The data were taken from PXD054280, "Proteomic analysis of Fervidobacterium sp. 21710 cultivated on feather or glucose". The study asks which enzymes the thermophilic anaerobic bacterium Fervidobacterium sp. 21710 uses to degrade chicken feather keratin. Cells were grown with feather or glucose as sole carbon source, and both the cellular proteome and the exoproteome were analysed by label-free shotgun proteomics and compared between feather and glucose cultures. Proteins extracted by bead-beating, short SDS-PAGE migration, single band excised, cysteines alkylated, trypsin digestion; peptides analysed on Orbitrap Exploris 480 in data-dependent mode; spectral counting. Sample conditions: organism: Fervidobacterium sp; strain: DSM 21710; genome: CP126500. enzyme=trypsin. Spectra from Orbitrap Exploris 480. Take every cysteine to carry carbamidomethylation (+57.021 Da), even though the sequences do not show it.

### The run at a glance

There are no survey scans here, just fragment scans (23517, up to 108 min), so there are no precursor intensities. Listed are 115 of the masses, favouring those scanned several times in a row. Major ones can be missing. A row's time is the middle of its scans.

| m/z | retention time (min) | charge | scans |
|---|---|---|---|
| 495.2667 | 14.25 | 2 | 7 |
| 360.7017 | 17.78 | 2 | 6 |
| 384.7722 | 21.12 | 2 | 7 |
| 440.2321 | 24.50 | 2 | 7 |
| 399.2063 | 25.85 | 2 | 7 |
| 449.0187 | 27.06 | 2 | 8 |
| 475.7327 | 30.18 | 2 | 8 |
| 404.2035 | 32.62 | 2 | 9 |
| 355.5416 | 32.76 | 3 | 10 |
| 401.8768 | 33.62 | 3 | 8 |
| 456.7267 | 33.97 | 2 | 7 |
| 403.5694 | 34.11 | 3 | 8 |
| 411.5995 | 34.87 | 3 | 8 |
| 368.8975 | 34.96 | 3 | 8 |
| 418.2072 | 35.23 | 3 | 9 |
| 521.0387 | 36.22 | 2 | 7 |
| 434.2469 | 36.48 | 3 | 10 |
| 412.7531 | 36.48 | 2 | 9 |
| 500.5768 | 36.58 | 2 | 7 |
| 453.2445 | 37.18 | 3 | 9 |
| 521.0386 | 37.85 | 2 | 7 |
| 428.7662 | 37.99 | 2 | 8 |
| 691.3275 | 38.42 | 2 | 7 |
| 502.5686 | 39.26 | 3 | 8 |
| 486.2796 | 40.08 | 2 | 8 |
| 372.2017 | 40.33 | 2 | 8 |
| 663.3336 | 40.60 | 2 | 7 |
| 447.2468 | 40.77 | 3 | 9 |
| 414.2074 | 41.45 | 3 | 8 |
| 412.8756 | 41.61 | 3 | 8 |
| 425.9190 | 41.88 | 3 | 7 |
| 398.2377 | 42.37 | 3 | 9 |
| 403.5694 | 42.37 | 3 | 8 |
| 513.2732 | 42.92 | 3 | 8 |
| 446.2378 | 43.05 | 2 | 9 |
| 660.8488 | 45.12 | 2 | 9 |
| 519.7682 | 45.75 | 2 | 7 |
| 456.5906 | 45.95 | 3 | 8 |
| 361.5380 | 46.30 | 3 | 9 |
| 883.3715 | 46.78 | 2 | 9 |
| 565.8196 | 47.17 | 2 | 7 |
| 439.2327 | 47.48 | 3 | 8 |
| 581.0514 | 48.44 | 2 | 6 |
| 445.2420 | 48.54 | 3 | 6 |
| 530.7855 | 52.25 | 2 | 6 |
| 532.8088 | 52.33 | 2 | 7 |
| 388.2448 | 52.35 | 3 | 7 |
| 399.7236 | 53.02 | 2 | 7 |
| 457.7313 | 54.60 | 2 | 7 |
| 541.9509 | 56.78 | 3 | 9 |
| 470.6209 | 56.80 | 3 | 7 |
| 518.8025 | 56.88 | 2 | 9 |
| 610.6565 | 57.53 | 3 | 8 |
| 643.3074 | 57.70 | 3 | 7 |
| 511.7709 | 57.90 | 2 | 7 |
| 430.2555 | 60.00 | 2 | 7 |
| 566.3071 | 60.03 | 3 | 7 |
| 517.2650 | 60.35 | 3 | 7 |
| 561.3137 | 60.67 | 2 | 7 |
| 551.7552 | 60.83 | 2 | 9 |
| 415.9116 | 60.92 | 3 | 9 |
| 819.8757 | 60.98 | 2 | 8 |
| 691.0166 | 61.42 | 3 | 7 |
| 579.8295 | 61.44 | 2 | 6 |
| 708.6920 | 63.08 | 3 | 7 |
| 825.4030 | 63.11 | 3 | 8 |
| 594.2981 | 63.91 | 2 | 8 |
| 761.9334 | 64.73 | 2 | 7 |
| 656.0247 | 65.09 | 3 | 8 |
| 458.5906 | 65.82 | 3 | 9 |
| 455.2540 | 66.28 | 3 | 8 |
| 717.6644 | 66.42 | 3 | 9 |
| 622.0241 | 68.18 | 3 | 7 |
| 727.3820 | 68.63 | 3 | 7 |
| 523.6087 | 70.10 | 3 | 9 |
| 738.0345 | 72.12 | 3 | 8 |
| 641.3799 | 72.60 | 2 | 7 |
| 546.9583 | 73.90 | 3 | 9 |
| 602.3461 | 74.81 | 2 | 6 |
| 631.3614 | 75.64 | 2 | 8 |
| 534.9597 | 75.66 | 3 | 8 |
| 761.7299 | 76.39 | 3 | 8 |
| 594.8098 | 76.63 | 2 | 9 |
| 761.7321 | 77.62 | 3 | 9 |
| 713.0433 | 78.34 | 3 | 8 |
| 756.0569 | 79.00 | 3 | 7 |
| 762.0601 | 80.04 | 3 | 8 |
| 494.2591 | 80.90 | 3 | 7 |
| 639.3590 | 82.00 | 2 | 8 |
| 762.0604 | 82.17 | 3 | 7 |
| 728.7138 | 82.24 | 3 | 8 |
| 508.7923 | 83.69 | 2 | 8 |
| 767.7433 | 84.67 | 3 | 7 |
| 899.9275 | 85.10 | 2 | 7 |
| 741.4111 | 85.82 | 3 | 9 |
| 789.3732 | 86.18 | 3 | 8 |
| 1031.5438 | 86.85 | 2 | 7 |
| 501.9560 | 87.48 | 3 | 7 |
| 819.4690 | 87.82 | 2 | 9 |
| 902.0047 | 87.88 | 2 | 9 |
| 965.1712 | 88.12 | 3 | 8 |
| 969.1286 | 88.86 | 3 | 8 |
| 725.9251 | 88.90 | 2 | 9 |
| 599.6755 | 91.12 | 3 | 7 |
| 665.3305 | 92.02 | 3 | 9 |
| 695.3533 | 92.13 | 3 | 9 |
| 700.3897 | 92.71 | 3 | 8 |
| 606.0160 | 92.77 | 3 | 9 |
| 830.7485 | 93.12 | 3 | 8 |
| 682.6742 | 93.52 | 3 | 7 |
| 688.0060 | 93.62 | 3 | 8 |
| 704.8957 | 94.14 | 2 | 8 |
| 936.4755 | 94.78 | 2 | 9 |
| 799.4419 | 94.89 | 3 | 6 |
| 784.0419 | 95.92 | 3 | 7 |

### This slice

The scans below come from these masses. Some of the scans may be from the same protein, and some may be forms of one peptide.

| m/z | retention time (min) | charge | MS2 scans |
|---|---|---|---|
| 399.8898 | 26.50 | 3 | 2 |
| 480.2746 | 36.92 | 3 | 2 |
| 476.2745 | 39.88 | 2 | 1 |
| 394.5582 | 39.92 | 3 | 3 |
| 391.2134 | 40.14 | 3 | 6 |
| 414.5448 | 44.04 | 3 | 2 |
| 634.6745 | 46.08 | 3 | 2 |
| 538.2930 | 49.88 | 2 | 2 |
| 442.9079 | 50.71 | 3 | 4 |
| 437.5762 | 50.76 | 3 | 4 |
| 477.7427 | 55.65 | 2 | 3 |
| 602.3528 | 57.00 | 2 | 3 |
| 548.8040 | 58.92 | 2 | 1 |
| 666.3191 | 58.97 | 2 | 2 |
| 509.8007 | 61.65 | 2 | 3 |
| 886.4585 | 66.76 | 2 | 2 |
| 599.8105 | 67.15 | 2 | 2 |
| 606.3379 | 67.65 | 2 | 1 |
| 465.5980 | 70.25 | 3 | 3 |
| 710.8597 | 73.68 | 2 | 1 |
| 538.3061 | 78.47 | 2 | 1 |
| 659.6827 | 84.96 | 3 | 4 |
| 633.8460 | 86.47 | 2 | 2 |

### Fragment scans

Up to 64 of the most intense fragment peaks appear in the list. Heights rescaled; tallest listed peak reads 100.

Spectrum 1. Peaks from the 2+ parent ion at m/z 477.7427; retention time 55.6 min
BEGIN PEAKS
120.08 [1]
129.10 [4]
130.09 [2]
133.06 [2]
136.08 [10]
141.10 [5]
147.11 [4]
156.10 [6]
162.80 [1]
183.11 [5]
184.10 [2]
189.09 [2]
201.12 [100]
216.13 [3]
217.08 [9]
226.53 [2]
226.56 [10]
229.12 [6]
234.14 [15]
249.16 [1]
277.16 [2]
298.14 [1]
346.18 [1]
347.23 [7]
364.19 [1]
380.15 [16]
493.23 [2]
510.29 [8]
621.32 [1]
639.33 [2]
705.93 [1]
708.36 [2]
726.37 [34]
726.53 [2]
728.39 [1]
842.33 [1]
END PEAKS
Explained peaks: y1 +K = 147.11; y2 +S = 234.14; y3 +L = 347.23; y4 +Y = 510.29; y6 +SE = 726.37; b2 +DI = 229.12; y1-H2O = 129.10; y1-NH3 = 130.09; y2-H2O = 216.13; y5-H2O = 621.32; y6-H2O = 708.36; b3-H2O = 298.14; a2 = 201.12; int(SE-CO) = 189.09; int(SE) = 217.08; int(YL-CO) = 249.16; int(YL) = 277.16; int(YLS-H2O) = 346.18; int(YLS) = 364.19; int(SEY) = 380.15; int(ISEY) = 493.23; imm(Y) = 136.08
Leading candidate: DISEYLSK
Chance of being right: 0.99
Other candidates: n/a

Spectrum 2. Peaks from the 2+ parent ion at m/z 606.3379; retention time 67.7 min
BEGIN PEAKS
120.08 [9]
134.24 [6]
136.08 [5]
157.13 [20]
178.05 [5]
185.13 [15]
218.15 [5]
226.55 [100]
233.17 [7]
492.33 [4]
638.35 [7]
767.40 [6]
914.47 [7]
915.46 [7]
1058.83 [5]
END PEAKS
Explained peaks: y2 +AK = 218.15; y6 = 638.35; y7 +E = 767.40; y8 +F = 914.47; b2 +AI = 185.13; a2 = 157.13; imm(F) = 120.08; imm(Y) = 136.08
Leading candidate: AILFESGIYAK
Chance of being right: 0.99
Other candidates: n/a

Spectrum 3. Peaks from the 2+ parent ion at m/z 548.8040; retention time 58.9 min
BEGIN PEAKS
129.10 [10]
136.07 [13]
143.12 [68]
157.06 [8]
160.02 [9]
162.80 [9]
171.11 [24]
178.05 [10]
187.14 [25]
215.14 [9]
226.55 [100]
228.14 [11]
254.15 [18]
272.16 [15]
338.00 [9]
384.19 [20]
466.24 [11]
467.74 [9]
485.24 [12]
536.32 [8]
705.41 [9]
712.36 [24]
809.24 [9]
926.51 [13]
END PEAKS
Explained peaks: y3 +HVE = 384.19; y4 +T = 485.24; y6 +NI = 712.36; y8 +TI = 926.51; b2 +GI = 171.11; b3 +T = 272.16; b3-H2O = 254.15; a2 = 143.12; int(IT-CO) = 187.14; int(IT) = 215.14; int(IN) = 228.14
Leading candidate: GITINITHVE
Chance of being right: 0.99
Other candidates: n/a

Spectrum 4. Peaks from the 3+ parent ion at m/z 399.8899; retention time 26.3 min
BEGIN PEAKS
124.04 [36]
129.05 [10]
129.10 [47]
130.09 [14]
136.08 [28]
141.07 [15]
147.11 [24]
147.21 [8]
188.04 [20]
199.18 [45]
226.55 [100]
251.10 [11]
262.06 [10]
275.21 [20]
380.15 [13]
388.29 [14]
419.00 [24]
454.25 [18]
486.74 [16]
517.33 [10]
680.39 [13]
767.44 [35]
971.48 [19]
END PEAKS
Explained peaks: y1 +K = 147.11; y2 +K = 275.21; y3 +I = 388.29; y4 +E = 517.33; y5 +Y = 680.39; y6 +S = 767.44; y8 +GM[Oxidation] = 971.48; y1-H2O = 129.10; y1-NH3 = 130.09; a2 = 199.18; int(SY) = 251.10; int(SYE) = 380.15; imm(Y) = 136.08
Leading candidate: IIGM[Oxidation]SYEIKK
Chance of being right: 0.99
Other candidates: n/a

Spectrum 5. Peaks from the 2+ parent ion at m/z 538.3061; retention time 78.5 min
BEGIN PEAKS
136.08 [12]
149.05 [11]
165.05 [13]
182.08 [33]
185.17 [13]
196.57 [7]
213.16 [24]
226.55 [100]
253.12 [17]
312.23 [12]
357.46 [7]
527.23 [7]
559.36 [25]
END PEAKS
Explained peaks: y1 +Y = 182.08; y2 +A = 253.12; b2 +VI = 213.16; b3 +V = 312.23; a2 = 185.17; imm(Y) = 136.08
Leading candidate: VIVVTDPVAY
Chance of being right: 0.85
Other candidates: n/a

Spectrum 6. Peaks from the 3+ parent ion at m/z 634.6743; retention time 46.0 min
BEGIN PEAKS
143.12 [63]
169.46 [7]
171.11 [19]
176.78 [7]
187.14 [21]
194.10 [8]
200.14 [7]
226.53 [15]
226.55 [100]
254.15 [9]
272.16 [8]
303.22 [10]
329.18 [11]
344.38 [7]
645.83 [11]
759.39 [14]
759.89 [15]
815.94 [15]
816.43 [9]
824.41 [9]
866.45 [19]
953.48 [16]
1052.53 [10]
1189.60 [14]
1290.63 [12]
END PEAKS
Against scan 3, the neutral mass is about 805.41 Da heavier. Recurring here: scan 3's b2 and b3. Shifted by that mass: scan 3's y3 to 1189.60 (y9 here), y4 to 1290.63 (y10 here).
Explained peaks: y2 +KR = 303.22; y6 = 824.41; y7 +E = 953.48; y8 +V = 1052.53; y9 +H = 1189.60; y10 +T = 1290.63; y10++ = 645.83; y12++ +NI = 759.39; y13++ +I = 815.94; y14++ +T = 866.45; b2 +GI = 171.11; b3 +T = 272.16; b3-H2O = 254.15; a2 = 143.12; int(TIN) = 329.18; y12++ iso1 = 759.89
Leading candidate: GITINITHVEYQTEKR
Chance of being right: 0.99
Other candidates: n/a

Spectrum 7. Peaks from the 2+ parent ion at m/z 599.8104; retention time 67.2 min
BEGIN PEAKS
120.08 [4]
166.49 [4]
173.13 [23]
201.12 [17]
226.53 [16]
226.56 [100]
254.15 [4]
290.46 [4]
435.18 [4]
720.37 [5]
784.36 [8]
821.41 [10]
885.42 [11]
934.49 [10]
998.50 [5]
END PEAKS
Explained peaks: y6 = 784.36; y7 +T = 885.42; y8 +I = 998.50; b2 +TV = 201.12; y6-CH4SO = 720.37; y7-CH4SO = 821.41; y8-CH4SO = 934.49; a2 = 173.13; imm(F) = 120.08
Leading candidate: TVITSVEM[Oxidation]FR
Chance of being right: 0.90
Other candidates: n/a

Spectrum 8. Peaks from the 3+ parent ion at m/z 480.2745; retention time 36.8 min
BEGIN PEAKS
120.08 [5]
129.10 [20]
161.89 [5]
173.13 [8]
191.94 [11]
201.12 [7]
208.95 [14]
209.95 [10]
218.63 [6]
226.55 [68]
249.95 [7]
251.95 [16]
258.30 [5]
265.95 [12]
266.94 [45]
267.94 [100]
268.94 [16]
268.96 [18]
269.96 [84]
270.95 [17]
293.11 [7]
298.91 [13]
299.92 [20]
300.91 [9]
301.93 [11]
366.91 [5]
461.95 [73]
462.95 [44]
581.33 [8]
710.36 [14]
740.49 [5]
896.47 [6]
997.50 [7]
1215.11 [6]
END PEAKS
Explained peaks: y4 = 581.33; y5 +E = 710.36; y7 +SV = 896.47; y8 +T = 997.50; y1-H2O = 129.10; imm(F) = 120.08
Leading candidate: KTVITSVEMFRK
Chance of being right: 0.90
Other candidates: n/a

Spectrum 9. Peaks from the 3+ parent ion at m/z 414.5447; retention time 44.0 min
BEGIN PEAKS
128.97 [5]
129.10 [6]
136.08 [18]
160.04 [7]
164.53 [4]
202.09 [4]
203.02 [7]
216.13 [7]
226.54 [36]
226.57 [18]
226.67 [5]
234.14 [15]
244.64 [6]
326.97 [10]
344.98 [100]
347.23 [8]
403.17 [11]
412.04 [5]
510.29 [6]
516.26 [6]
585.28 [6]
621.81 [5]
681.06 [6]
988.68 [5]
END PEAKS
Against scan 1, the neutral mass is about 287.14 Da heavier. The peaks in common include that scan's y2, y3 and y4. Shifted by that mass: that scan's b2 to 516.26 (b4 here).
Explained peaks: y2 +SK = 234.14; y3 +L = 347.23; y4 +Y = 510.29; b3 +MRD = 403.17; b3++ = 202.09; b4 +I = 516.26; y1-H2O = 129.10; y2-H2O = 216.13; b5-H2O = 585.28; imm(Y) = 136.08
Leading candidate: MRDISEYLSK
Chance of being right: 0.99
Other candidates: n/a

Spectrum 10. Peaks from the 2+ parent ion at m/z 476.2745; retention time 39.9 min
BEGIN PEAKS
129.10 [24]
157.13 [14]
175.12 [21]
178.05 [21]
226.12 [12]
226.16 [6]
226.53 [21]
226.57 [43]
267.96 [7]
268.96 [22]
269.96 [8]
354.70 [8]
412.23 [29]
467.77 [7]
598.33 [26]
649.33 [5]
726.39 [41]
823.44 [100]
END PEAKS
Explained peaks: y1 +R = 175.12; y4 +FYI = 598.33; y5 +Q = 726.39; y6 +P = 823.44; y6++ = 412.23; b2 +KP = 226.16; int(PQ) = 226.12; int(PQFYI) = 649.33
Leading candidate: KPQFYIR
Chance of being right: 0.98
Other candidates: n/a

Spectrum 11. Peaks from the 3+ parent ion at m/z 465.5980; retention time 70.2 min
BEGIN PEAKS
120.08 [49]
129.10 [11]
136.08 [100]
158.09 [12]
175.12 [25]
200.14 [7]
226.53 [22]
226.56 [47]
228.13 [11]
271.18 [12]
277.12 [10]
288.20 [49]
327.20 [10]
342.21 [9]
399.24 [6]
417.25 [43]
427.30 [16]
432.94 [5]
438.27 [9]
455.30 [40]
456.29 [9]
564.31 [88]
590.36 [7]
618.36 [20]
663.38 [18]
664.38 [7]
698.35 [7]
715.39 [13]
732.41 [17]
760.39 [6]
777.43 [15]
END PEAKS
Explained peaks: y1 +R = 175.12; y2 +L = 288.20; y3 +E = 417.25; y4 +F = 564.31; y5 +V = 663.38; y6 +N = 777.43; b3 +KVN = 342.21; b4 +I = 455.30; b5 +Y = 618.36; b6 +N = 732.41; y1-NH3 = 158.09; y2-NH3 = 271.18; y3-H2O = 399.24; b4-NH3 = 438.27; a4 = 427.30; int(NI-CO) = 200.14; int(NI) = 228.13; int(FE) = 277.12; imm(F) = 120.08; imm(Y) = 136.08
Leading candidate: KVNIYNVFELR
Chance of being right: 0.99
Other candidates: n/a

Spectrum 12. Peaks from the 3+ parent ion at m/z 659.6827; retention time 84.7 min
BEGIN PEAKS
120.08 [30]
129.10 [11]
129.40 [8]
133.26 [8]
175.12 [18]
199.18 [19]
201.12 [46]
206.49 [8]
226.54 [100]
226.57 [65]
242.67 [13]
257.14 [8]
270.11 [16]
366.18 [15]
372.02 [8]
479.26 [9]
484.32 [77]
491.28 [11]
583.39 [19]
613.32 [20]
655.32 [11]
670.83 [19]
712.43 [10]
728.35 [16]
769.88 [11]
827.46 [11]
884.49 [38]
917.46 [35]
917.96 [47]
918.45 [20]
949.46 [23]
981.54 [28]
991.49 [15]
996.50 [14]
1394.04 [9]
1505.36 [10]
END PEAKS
Explained peaks: y1 +R = 175.12; y4 +PVI = 484.32; y4++ = 242.67; y5 +V = 583.39; y6 +E = 712.43; y7 +D = 827.46; y8 +G = 884.49; y9 +P = 981.54; y9++ = 491.28; b8 = 996.50; a2 = 201.12; int(PGD) = 270.11; imm(F) = 120.08
Leading candidate: DLLSKYEFPGDEVPVIR
Chance of being right: 0.90
Other candidates: n/a

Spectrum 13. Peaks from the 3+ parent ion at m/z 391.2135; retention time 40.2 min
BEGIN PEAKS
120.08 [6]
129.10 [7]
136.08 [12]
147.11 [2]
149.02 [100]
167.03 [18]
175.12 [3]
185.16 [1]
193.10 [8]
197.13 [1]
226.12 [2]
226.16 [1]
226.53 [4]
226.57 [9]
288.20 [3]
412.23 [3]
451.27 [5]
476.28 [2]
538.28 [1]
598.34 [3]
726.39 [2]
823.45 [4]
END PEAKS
Relative to scan 10, the neutral mass is about 220.08 Da heavier. Recurring here: scan 10's y1, y4, y5, y6 and y6++.
Explained peaks: y1 +R = 175.12; y2 +I = 288.20; y3 +Y = 451.27; y4 +F = 598.34; y5 +Q = 726.39; y6 +P = 823.45; y6++ = 412.23; y7++ +K = 476.28; a2 = 193.10; imm(F) = 120.08; imm(Y) = 136.08
Leading candidate: GYKPQFYIR
Chance of being right: 0.99
Other candidates: n/a

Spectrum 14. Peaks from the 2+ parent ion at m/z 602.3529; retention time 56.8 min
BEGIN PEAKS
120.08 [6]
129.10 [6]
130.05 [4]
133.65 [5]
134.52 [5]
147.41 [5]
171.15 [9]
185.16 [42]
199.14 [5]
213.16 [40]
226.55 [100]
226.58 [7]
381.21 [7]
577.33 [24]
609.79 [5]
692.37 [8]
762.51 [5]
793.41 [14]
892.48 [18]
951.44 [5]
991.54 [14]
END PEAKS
Explained peaks: y3 +AYK = 381.21; y5 +PV = 577.33; y6 +D = 692.37; y7 +T = 793.41; y8 +V = 892.48; y9 +V = 991.54; b2 +VI = 213.16; y1-H2O = 129.10; a2 = 185.16; int(VV-CO) = 171.15; int(VV) = 199.14
Leading candidate: VIVVTDPVAYK
Chance of being right: 0.98
Other candidates: n/a

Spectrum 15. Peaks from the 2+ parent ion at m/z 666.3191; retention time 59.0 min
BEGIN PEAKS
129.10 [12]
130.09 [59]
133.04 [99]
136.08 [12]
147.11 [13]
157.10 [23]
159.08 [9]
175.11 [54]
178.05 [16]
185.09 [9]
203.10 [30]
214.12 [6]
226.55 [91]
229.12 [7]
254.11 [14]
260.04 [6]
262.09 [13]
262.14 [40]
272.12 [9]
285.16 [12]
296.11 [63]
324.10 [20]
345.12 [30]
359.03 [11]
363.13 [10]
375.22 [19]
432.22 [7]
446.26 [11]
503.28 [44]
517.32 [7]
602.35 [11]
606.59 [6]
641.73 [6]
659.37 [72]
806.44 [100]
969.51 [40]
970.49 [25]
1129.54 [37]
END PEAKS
Explained peaks: y1 +K = 147.11; y2 +D = 262.14; y3 +I = 375.22; y4 +A = 446.26; y5 +G = 503.28; y6 +V = 602.35; y7 +G = 659.37; y8 +F = 806.44; y9 +Y = 969.51; y10 +C = 1129.54; b2 +TT = 203.10; b3 +C = 363.13; y1-H2O = 129.10; y1-NH3 = 130.09; b2-H2O = 185.09; b3-H2O = 345.12; a2 = 175.11; int(GV) = 157.10; int(GVG) = 214.12; int(ID) = 229.12; int(TC) = 262.09; int(GVGA) = 285.16; int(CY-CO) = 296.11; int(CY) = 324.10; imm(C(cam)) = 133.04; imm(Y) = 136.08
Leading candidate: TTCYFGVGAIDK
Chance of being right: 0.99
Other candidates: n/a

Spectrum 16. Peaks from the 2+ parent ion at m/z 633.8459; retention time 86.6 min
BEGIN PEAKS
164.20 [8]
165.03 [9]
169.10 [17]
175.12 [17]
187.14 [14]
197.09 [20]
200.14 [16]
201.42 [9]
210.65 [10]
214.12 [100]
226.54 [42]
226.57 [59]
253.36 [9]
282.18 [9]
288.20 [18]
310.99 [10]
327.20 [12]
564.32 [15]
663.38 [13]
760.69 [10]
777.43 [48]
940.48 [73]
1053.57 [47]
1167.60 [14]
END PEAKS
Against scan 11, the neutral mass is about 128.09 Da lighter. Recurring here: that scan's y1, y2, y4, y5 and y6. Shifted by that mass: that scan's b3 to 214.12 (b2 here), b4 to 327.20 (b3 here).
Explained peaks: y1 +R = 175.12; y2 +L = 288.20; y4 +FE = 564.32; y5 +V = 663.38; y6 +N = 777.43; y7 +Y = 940.48; y8 +I = 1053.57; y9 +N = 1167.60; b2 +VN = 214.12; b3 +I = 327.20; b2-NH3 = 197.09
Leading candidate: VNIYNVFELR
Chance of being right: 0.99
Other candidates: n/a

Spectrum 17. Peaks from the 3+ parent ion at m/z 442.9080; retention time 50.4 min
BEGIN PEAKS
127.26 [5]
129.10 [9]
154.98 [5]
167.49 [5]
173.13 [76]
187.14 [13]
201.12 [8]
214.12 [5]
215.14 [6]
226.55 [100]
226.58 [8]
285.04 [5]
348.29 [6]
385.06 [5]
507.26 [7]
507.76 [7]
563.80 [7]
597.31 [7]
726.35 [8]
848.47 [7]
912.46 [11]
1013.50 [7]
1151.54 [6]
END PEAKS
Relative to scan 7, the neutral mass is about 128.10 Da heavier. Recurring here: that scan's b2. Shifted by that mass: scan 7's y6 to 912.46 (y7 here), y7 to 1013.50 (y8 here).
Explained peaks: y4 = 597.31; y5 +E = 726.35; y7 +SV = 912.46; y8 +T = 1013.50; y8++ = 507.26; y9++ +I = 563.80; b2 +TV = 201.12; y1-H2O = 129.10; a2 = 173.13; int(IT-CO) = 187.14; int(IT) = 215.14; y8++ iso1 = 507.76
Leading candidate: TVITSVEM[Oxidation]FRK
Chance of being right: 0.99
Other candidates: n/a

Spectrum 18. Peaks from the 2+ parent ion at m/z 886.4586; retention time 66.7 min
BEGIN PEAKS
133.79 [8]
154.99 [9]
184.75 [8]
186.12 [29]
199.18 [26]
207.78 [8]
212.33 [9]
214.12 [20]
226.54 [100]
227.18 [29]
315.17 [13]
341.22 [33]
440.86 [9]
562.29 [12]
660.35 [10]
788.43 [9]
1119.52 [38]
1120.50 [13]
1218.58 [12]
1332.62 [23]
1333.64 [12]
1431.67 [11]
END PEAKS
Explained peaks: y6 = 660.35; y7 +Q = 788.43; y10 +DTD = 1119.52; y11 +V = 1218.58; y12 +N = 1332.62; y13 +V = 1431.67; b2 +IL = 227.18; b3 +N = 341.22; y2-H2O = 186.12; y3-H2O = 315.17; a2 = 199.18; int(NV) = 214.12
Leading candidate: ILNVNVDTDQVDIEGK
Chance of being right: 0.90
Other candidates: n/a

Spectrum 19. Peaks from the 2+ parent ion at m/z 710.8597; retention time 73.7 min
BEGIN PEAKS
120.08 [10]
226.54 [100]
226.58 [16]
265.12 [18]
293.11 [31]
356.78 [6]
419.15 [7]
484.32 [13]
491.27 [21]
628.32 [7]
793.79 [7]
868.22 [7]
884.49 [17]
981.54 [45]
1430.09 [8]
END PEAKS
Compared with scan 12, the neutral mass is about 556.32 Da lighter. Recurring here: that scan's y4, y8, y9 and y9++.
Explained peaks: y4 = 484.32; y8 = 884.49; y9 +P = 981.54; y9++ = 491.27; b2 +YE = 293.11; a2 = 265.12; imm(F) = 120.08
Leading candidate: YEFPGDEVPVIR
Chance of being right: 0.90
Other candidates: n/a

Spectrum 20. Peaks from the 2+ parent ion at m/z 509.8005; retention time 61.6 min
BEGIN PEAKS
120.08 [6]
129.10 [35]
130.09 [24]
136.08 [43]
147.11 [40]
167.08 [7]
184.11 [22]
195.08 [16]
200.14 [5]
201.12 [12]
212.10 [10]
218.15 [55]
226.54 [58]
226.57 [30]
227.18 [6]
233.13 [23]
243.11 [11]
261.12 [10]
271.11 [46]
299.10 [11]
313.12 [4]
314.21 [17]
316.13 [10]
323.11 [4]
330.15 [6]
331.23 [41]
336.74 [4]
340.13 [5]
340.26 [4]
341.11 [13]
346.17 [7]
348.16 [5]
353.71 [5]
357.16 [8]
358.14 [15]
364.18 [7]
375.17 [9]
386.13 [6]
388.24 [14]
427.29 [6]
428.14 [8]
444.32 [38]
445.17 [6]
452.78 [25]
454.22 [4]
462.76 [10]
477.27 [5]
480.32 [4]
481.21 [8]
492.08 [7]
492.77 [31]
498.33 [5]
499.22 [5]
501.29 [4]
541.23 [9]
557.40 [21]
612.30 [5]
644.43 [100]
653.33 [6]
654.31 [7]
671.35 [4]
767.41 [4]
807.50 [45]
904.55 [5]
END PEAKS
Explained peaks: y1 +K = 147.11; y2 +A = 218.15; y3 +L = 331.23; y4 +L = 444.32; y5 +I = 557.40; y6 +S = 644.43; y7 +Y = 807.50; y8 +P = 904.55; y8++ = 452.78; b2 +NP = 212.10; b3 +Y = 375.17; y1-H2O = 129.10; y1-NH3 = 130.09; y2-H2O = 200.14; y2-NH3 = 201.12; y3-NH3 = 314.21; y4-NH3 = 427.29; b2-NH3 = 195.08; b3-H2O = 357.16; b3-NH3 = 358.14; b4-NH3 = 445.17; a2 = 184.11; precursor-NH3++ = 501.29; int(IL) = 227.18; int(PY-CO) = 233.13; int(PY) = 261.12; int(PYS-H2O) = 330.15; int(ILL) = 340.26; int(YSI-H2O) = 346.17; int(PYS) = 348.16; int(YSI) = 364.18; int(YSIL) = 477.27; imm(Y) = 136.08
Leading candidate: NPYSILLAK
Chance of being right: 0.99
Other candidates: n/a

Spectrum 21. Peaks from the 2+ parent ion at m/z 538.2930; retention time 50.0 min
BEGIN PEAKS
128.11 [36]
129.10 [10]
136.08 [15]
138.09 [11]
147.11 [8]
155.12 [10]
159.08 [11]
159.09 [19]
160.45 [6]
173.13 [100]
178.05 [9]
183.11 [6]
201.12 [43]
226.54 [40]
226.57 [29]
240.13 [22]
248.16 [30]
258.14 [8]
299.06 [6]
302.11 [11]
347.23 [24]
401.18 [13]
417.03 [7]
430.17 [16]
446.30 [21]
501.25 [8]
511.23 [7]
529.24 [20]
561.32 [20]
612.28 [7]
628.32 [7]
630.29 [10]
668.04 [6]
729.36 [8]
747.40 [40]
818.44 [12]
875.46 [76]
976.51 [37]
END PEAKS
Explained peaks: y1 +K = 147.11; y2 +T = 248.16; y3 +V = 347.23; y4 +V = 446.30; y5 +D = 561.32; y6 +W = 747.40; y7 +A = 818.44; y8 +G = 875.46; y9 +T = 976.51; b2 +VT = 201.12; b3 +G = 258.14; b6 +AWD = 630.29; b7 +V = 729.36; y1-H2O = 129.10; b2-H2O = 183.11; b3-H2O = 240.13; b6-H2O = 612.28; a2 = 173.13; int(TG) = 159.08; int(WD) = 302.11; int(WDV) = 401.18; int(GAWD) = 430.17; imm(W) = 159.09
Leading candidate: VTGAWDVVTK
Chance of being right: 0.99
Other candidates: n/a

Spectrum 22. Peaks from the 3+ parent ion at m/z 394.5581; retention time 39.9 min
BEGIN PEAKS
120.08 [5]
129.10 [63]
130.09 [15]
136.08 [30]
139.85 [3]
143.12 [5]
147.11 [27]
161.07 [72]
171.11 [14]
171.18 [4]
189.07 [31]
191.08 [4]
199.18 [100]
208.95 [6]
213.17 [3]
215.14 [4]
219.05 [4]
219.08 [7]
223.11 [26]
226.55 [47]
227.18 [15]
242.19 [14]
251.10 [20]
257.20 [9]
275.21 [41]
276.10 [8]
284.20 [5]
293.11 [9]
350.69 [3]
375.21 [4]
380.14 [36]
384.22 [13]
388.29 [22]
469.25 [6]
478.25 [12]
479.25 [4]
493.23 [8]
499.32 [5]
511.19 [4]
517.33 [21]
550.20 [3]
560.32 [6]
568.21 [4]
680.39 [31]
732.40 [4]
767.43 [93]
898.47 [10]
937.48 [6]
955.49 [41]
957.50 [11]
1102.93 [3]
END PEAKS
Against scan 4, this peptide measures about 16.00 Da lighter. The peaks in common include that scan's y1, y2, y3, y4, y5 and y6. Moved by the same mass: that scan's y8 to 955.49.
Explained peaks: y1 +K = 147.11; y2 +K = 275.21; y3 +I = 388.29; y4 +E = 517.33; y5 +Y = 680.39; y6 +S = 767.43; y6++ = 384.22; y7 +M = 898.47; y8 +G = 955.49; y8++ = 478.25; b2 +II = 227.18; b3 +G = 284.20; y1-H2O = 129.10; y1-NH3 = 130.09; y2-H2O = 257.20; y4-H2O = 499.32; y6-H2O++ = 375.21; y8-H2O = 937.48; y8-H2O++ = 469.25; a2 = 199.18; int(IG-CO) = 143.12; int(GM-CO) = 161.07; int(IG) = 171.11; int(GM) = 189.07; int(MS-CO) = 191.08; int(MS) = 219.08; int(SY-CO) = 223.11; int(IK) = 242.19; int(SY) = 251.10; int(GMS) = 276.10; int(YE) = 293.11; int(SYE) = 380.14; int(SYEI) = 493.23; int(MSYE) = 511.19; imm(Y) = 136.08
Leading candidate: IIGMSYEIKK
Chance of being right: 0.99
Other candidates: n/a

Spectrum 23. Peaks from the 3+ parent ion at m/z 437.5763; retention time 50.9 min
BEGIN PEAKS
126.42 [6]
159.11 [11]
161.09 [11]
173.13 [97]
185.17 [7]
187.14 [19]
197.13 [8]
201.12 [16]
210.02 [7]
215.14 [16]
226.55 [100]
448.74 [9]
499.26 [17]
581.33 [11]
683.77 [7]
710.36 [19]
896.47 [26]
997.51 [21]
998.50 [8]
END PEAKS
Relative to scan 17, the neutral mass is about 16.00 Da lighter. The peaks in common include scan 17's b2. Moved by the same mass, divided by the ion's charge: scan 17's y5 to 710.36, y7 to 896.47, y8 to 997.51, y8++ to 499.26.
Explained peaks: y4 = 581.33; y5 +E = 710.36; y7 +SV = 896.47; y7++ = 448.74; y8 +T = 997.51; y8++ = 499.26; b2 +TV = 201.12; a2 = 173.13; int(IT-CO) = 187.14; int(IT-H2O) = 197.13; int(IT) = 215.14
Leading candidate: TVITSVEMFRK
Chance of being right: 0.99
Other candidates: n/a

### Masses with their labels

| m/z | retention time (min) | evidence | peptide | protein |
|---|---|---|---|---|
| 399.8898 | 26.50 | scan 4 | IIGM[Oxidation]SYEIKK | tuf |
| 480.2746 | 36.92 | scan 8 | KTVITSVEMFRK | tuf |
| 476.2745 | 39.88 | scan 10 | KPQFYIR | tuf |
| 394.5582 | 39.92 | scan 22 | IIGMSYEIKK | tuf |
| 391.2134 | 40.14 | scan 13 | GYKPQFYIR | tuf |
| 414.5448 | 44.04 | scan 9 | MRDISEYLSK | a variant or close relative of Alcohol dehydrogenase (A0A172T3L3) |
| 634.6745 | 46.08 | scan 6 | GITINITHVEYQTEKR | tuf |
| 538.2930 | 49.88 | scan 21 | VTGAWDVVTK | Alcohol dehydrogenase (A0A172T3L3) |
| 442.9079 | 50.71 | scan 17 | TVITSVEM[Oxidation]FRK | tuf |
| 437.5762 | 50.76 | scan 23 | TVITSVEMFRK | tuf |
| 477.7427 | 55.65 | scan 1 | DISEYLSK | Alcohol dehydrogenase (A0A172T3L3) |
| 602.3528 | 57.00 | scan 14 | VIVVTDPVAYK | Alcohol dehydrogenase (A0A172T3L3) |
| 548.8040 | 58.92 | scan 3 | GITINITHVE | tuf |
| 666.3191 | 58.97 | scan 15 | TTCYFGVGAIDK | Alcohol dehydrogenase (A0A172T3L3) |
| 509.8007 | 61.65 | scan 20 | NPYSILLAK | Alcohol dehydrogenase (A0A172T3L3) |
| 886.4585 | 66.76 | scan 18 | ILNVNVDTDQVDIEGK | L-erythro-3,5-diaminohexanoate dehydrogenase (A0A172T2N3) |
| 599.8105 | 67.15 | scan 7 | TVITSVEM[Oxidation]FR | tuf |
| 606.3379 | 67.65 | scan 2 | AILFESGIYAK | L-erythro-3,5-diaminohexanoate dehydrogenase (A0A172T2N3) |
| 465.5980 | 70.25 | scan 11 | KVNIYNVFELR | Alcohol dehydrogenase (A0A172T3L3) |
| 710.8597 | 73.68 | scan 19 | YEFPGDEVPVIR | tuf |
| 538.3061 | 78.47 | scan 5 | VIVVTDPVAY | Alcohol dehydrogenase (A0A172T3L3) |
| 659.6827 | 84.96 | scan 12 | DLLSKYEFPGDEVPVIR | tuf |
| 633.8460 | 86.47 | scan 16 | VNIYNVFELR | Alcohol dehydrogenase (A0A172T3L3) |

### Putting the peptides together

- Scans 1, 5, 9, 11, 14, 15, 16, 20 and 21: 9 peptides of Alcohol dehydrogenase (JM64_06055, A0A172T3L3, Fervidobacterium pennivorans) or of its close relatives.
- Scans 2 and 18: 2 peptides of L-erythro-3,5-diaminohexanoate dehydrogenase (JM64_03875, A0A172T2N3, Fervidobacterium pennivorans). These scans cover residues 129-155 of its 345 residues.
- Scans 3, 4, 6, 7, 8, 10, 12, 13, 17, 19, 22 and 23: 10 peptides of Elongation factor Tu (tuf, A0A172T0T8, Fervidobacterium pennivorans). These scans cover residues 60-75, 156-172, 248-268 and 330-338 of its 399 residues.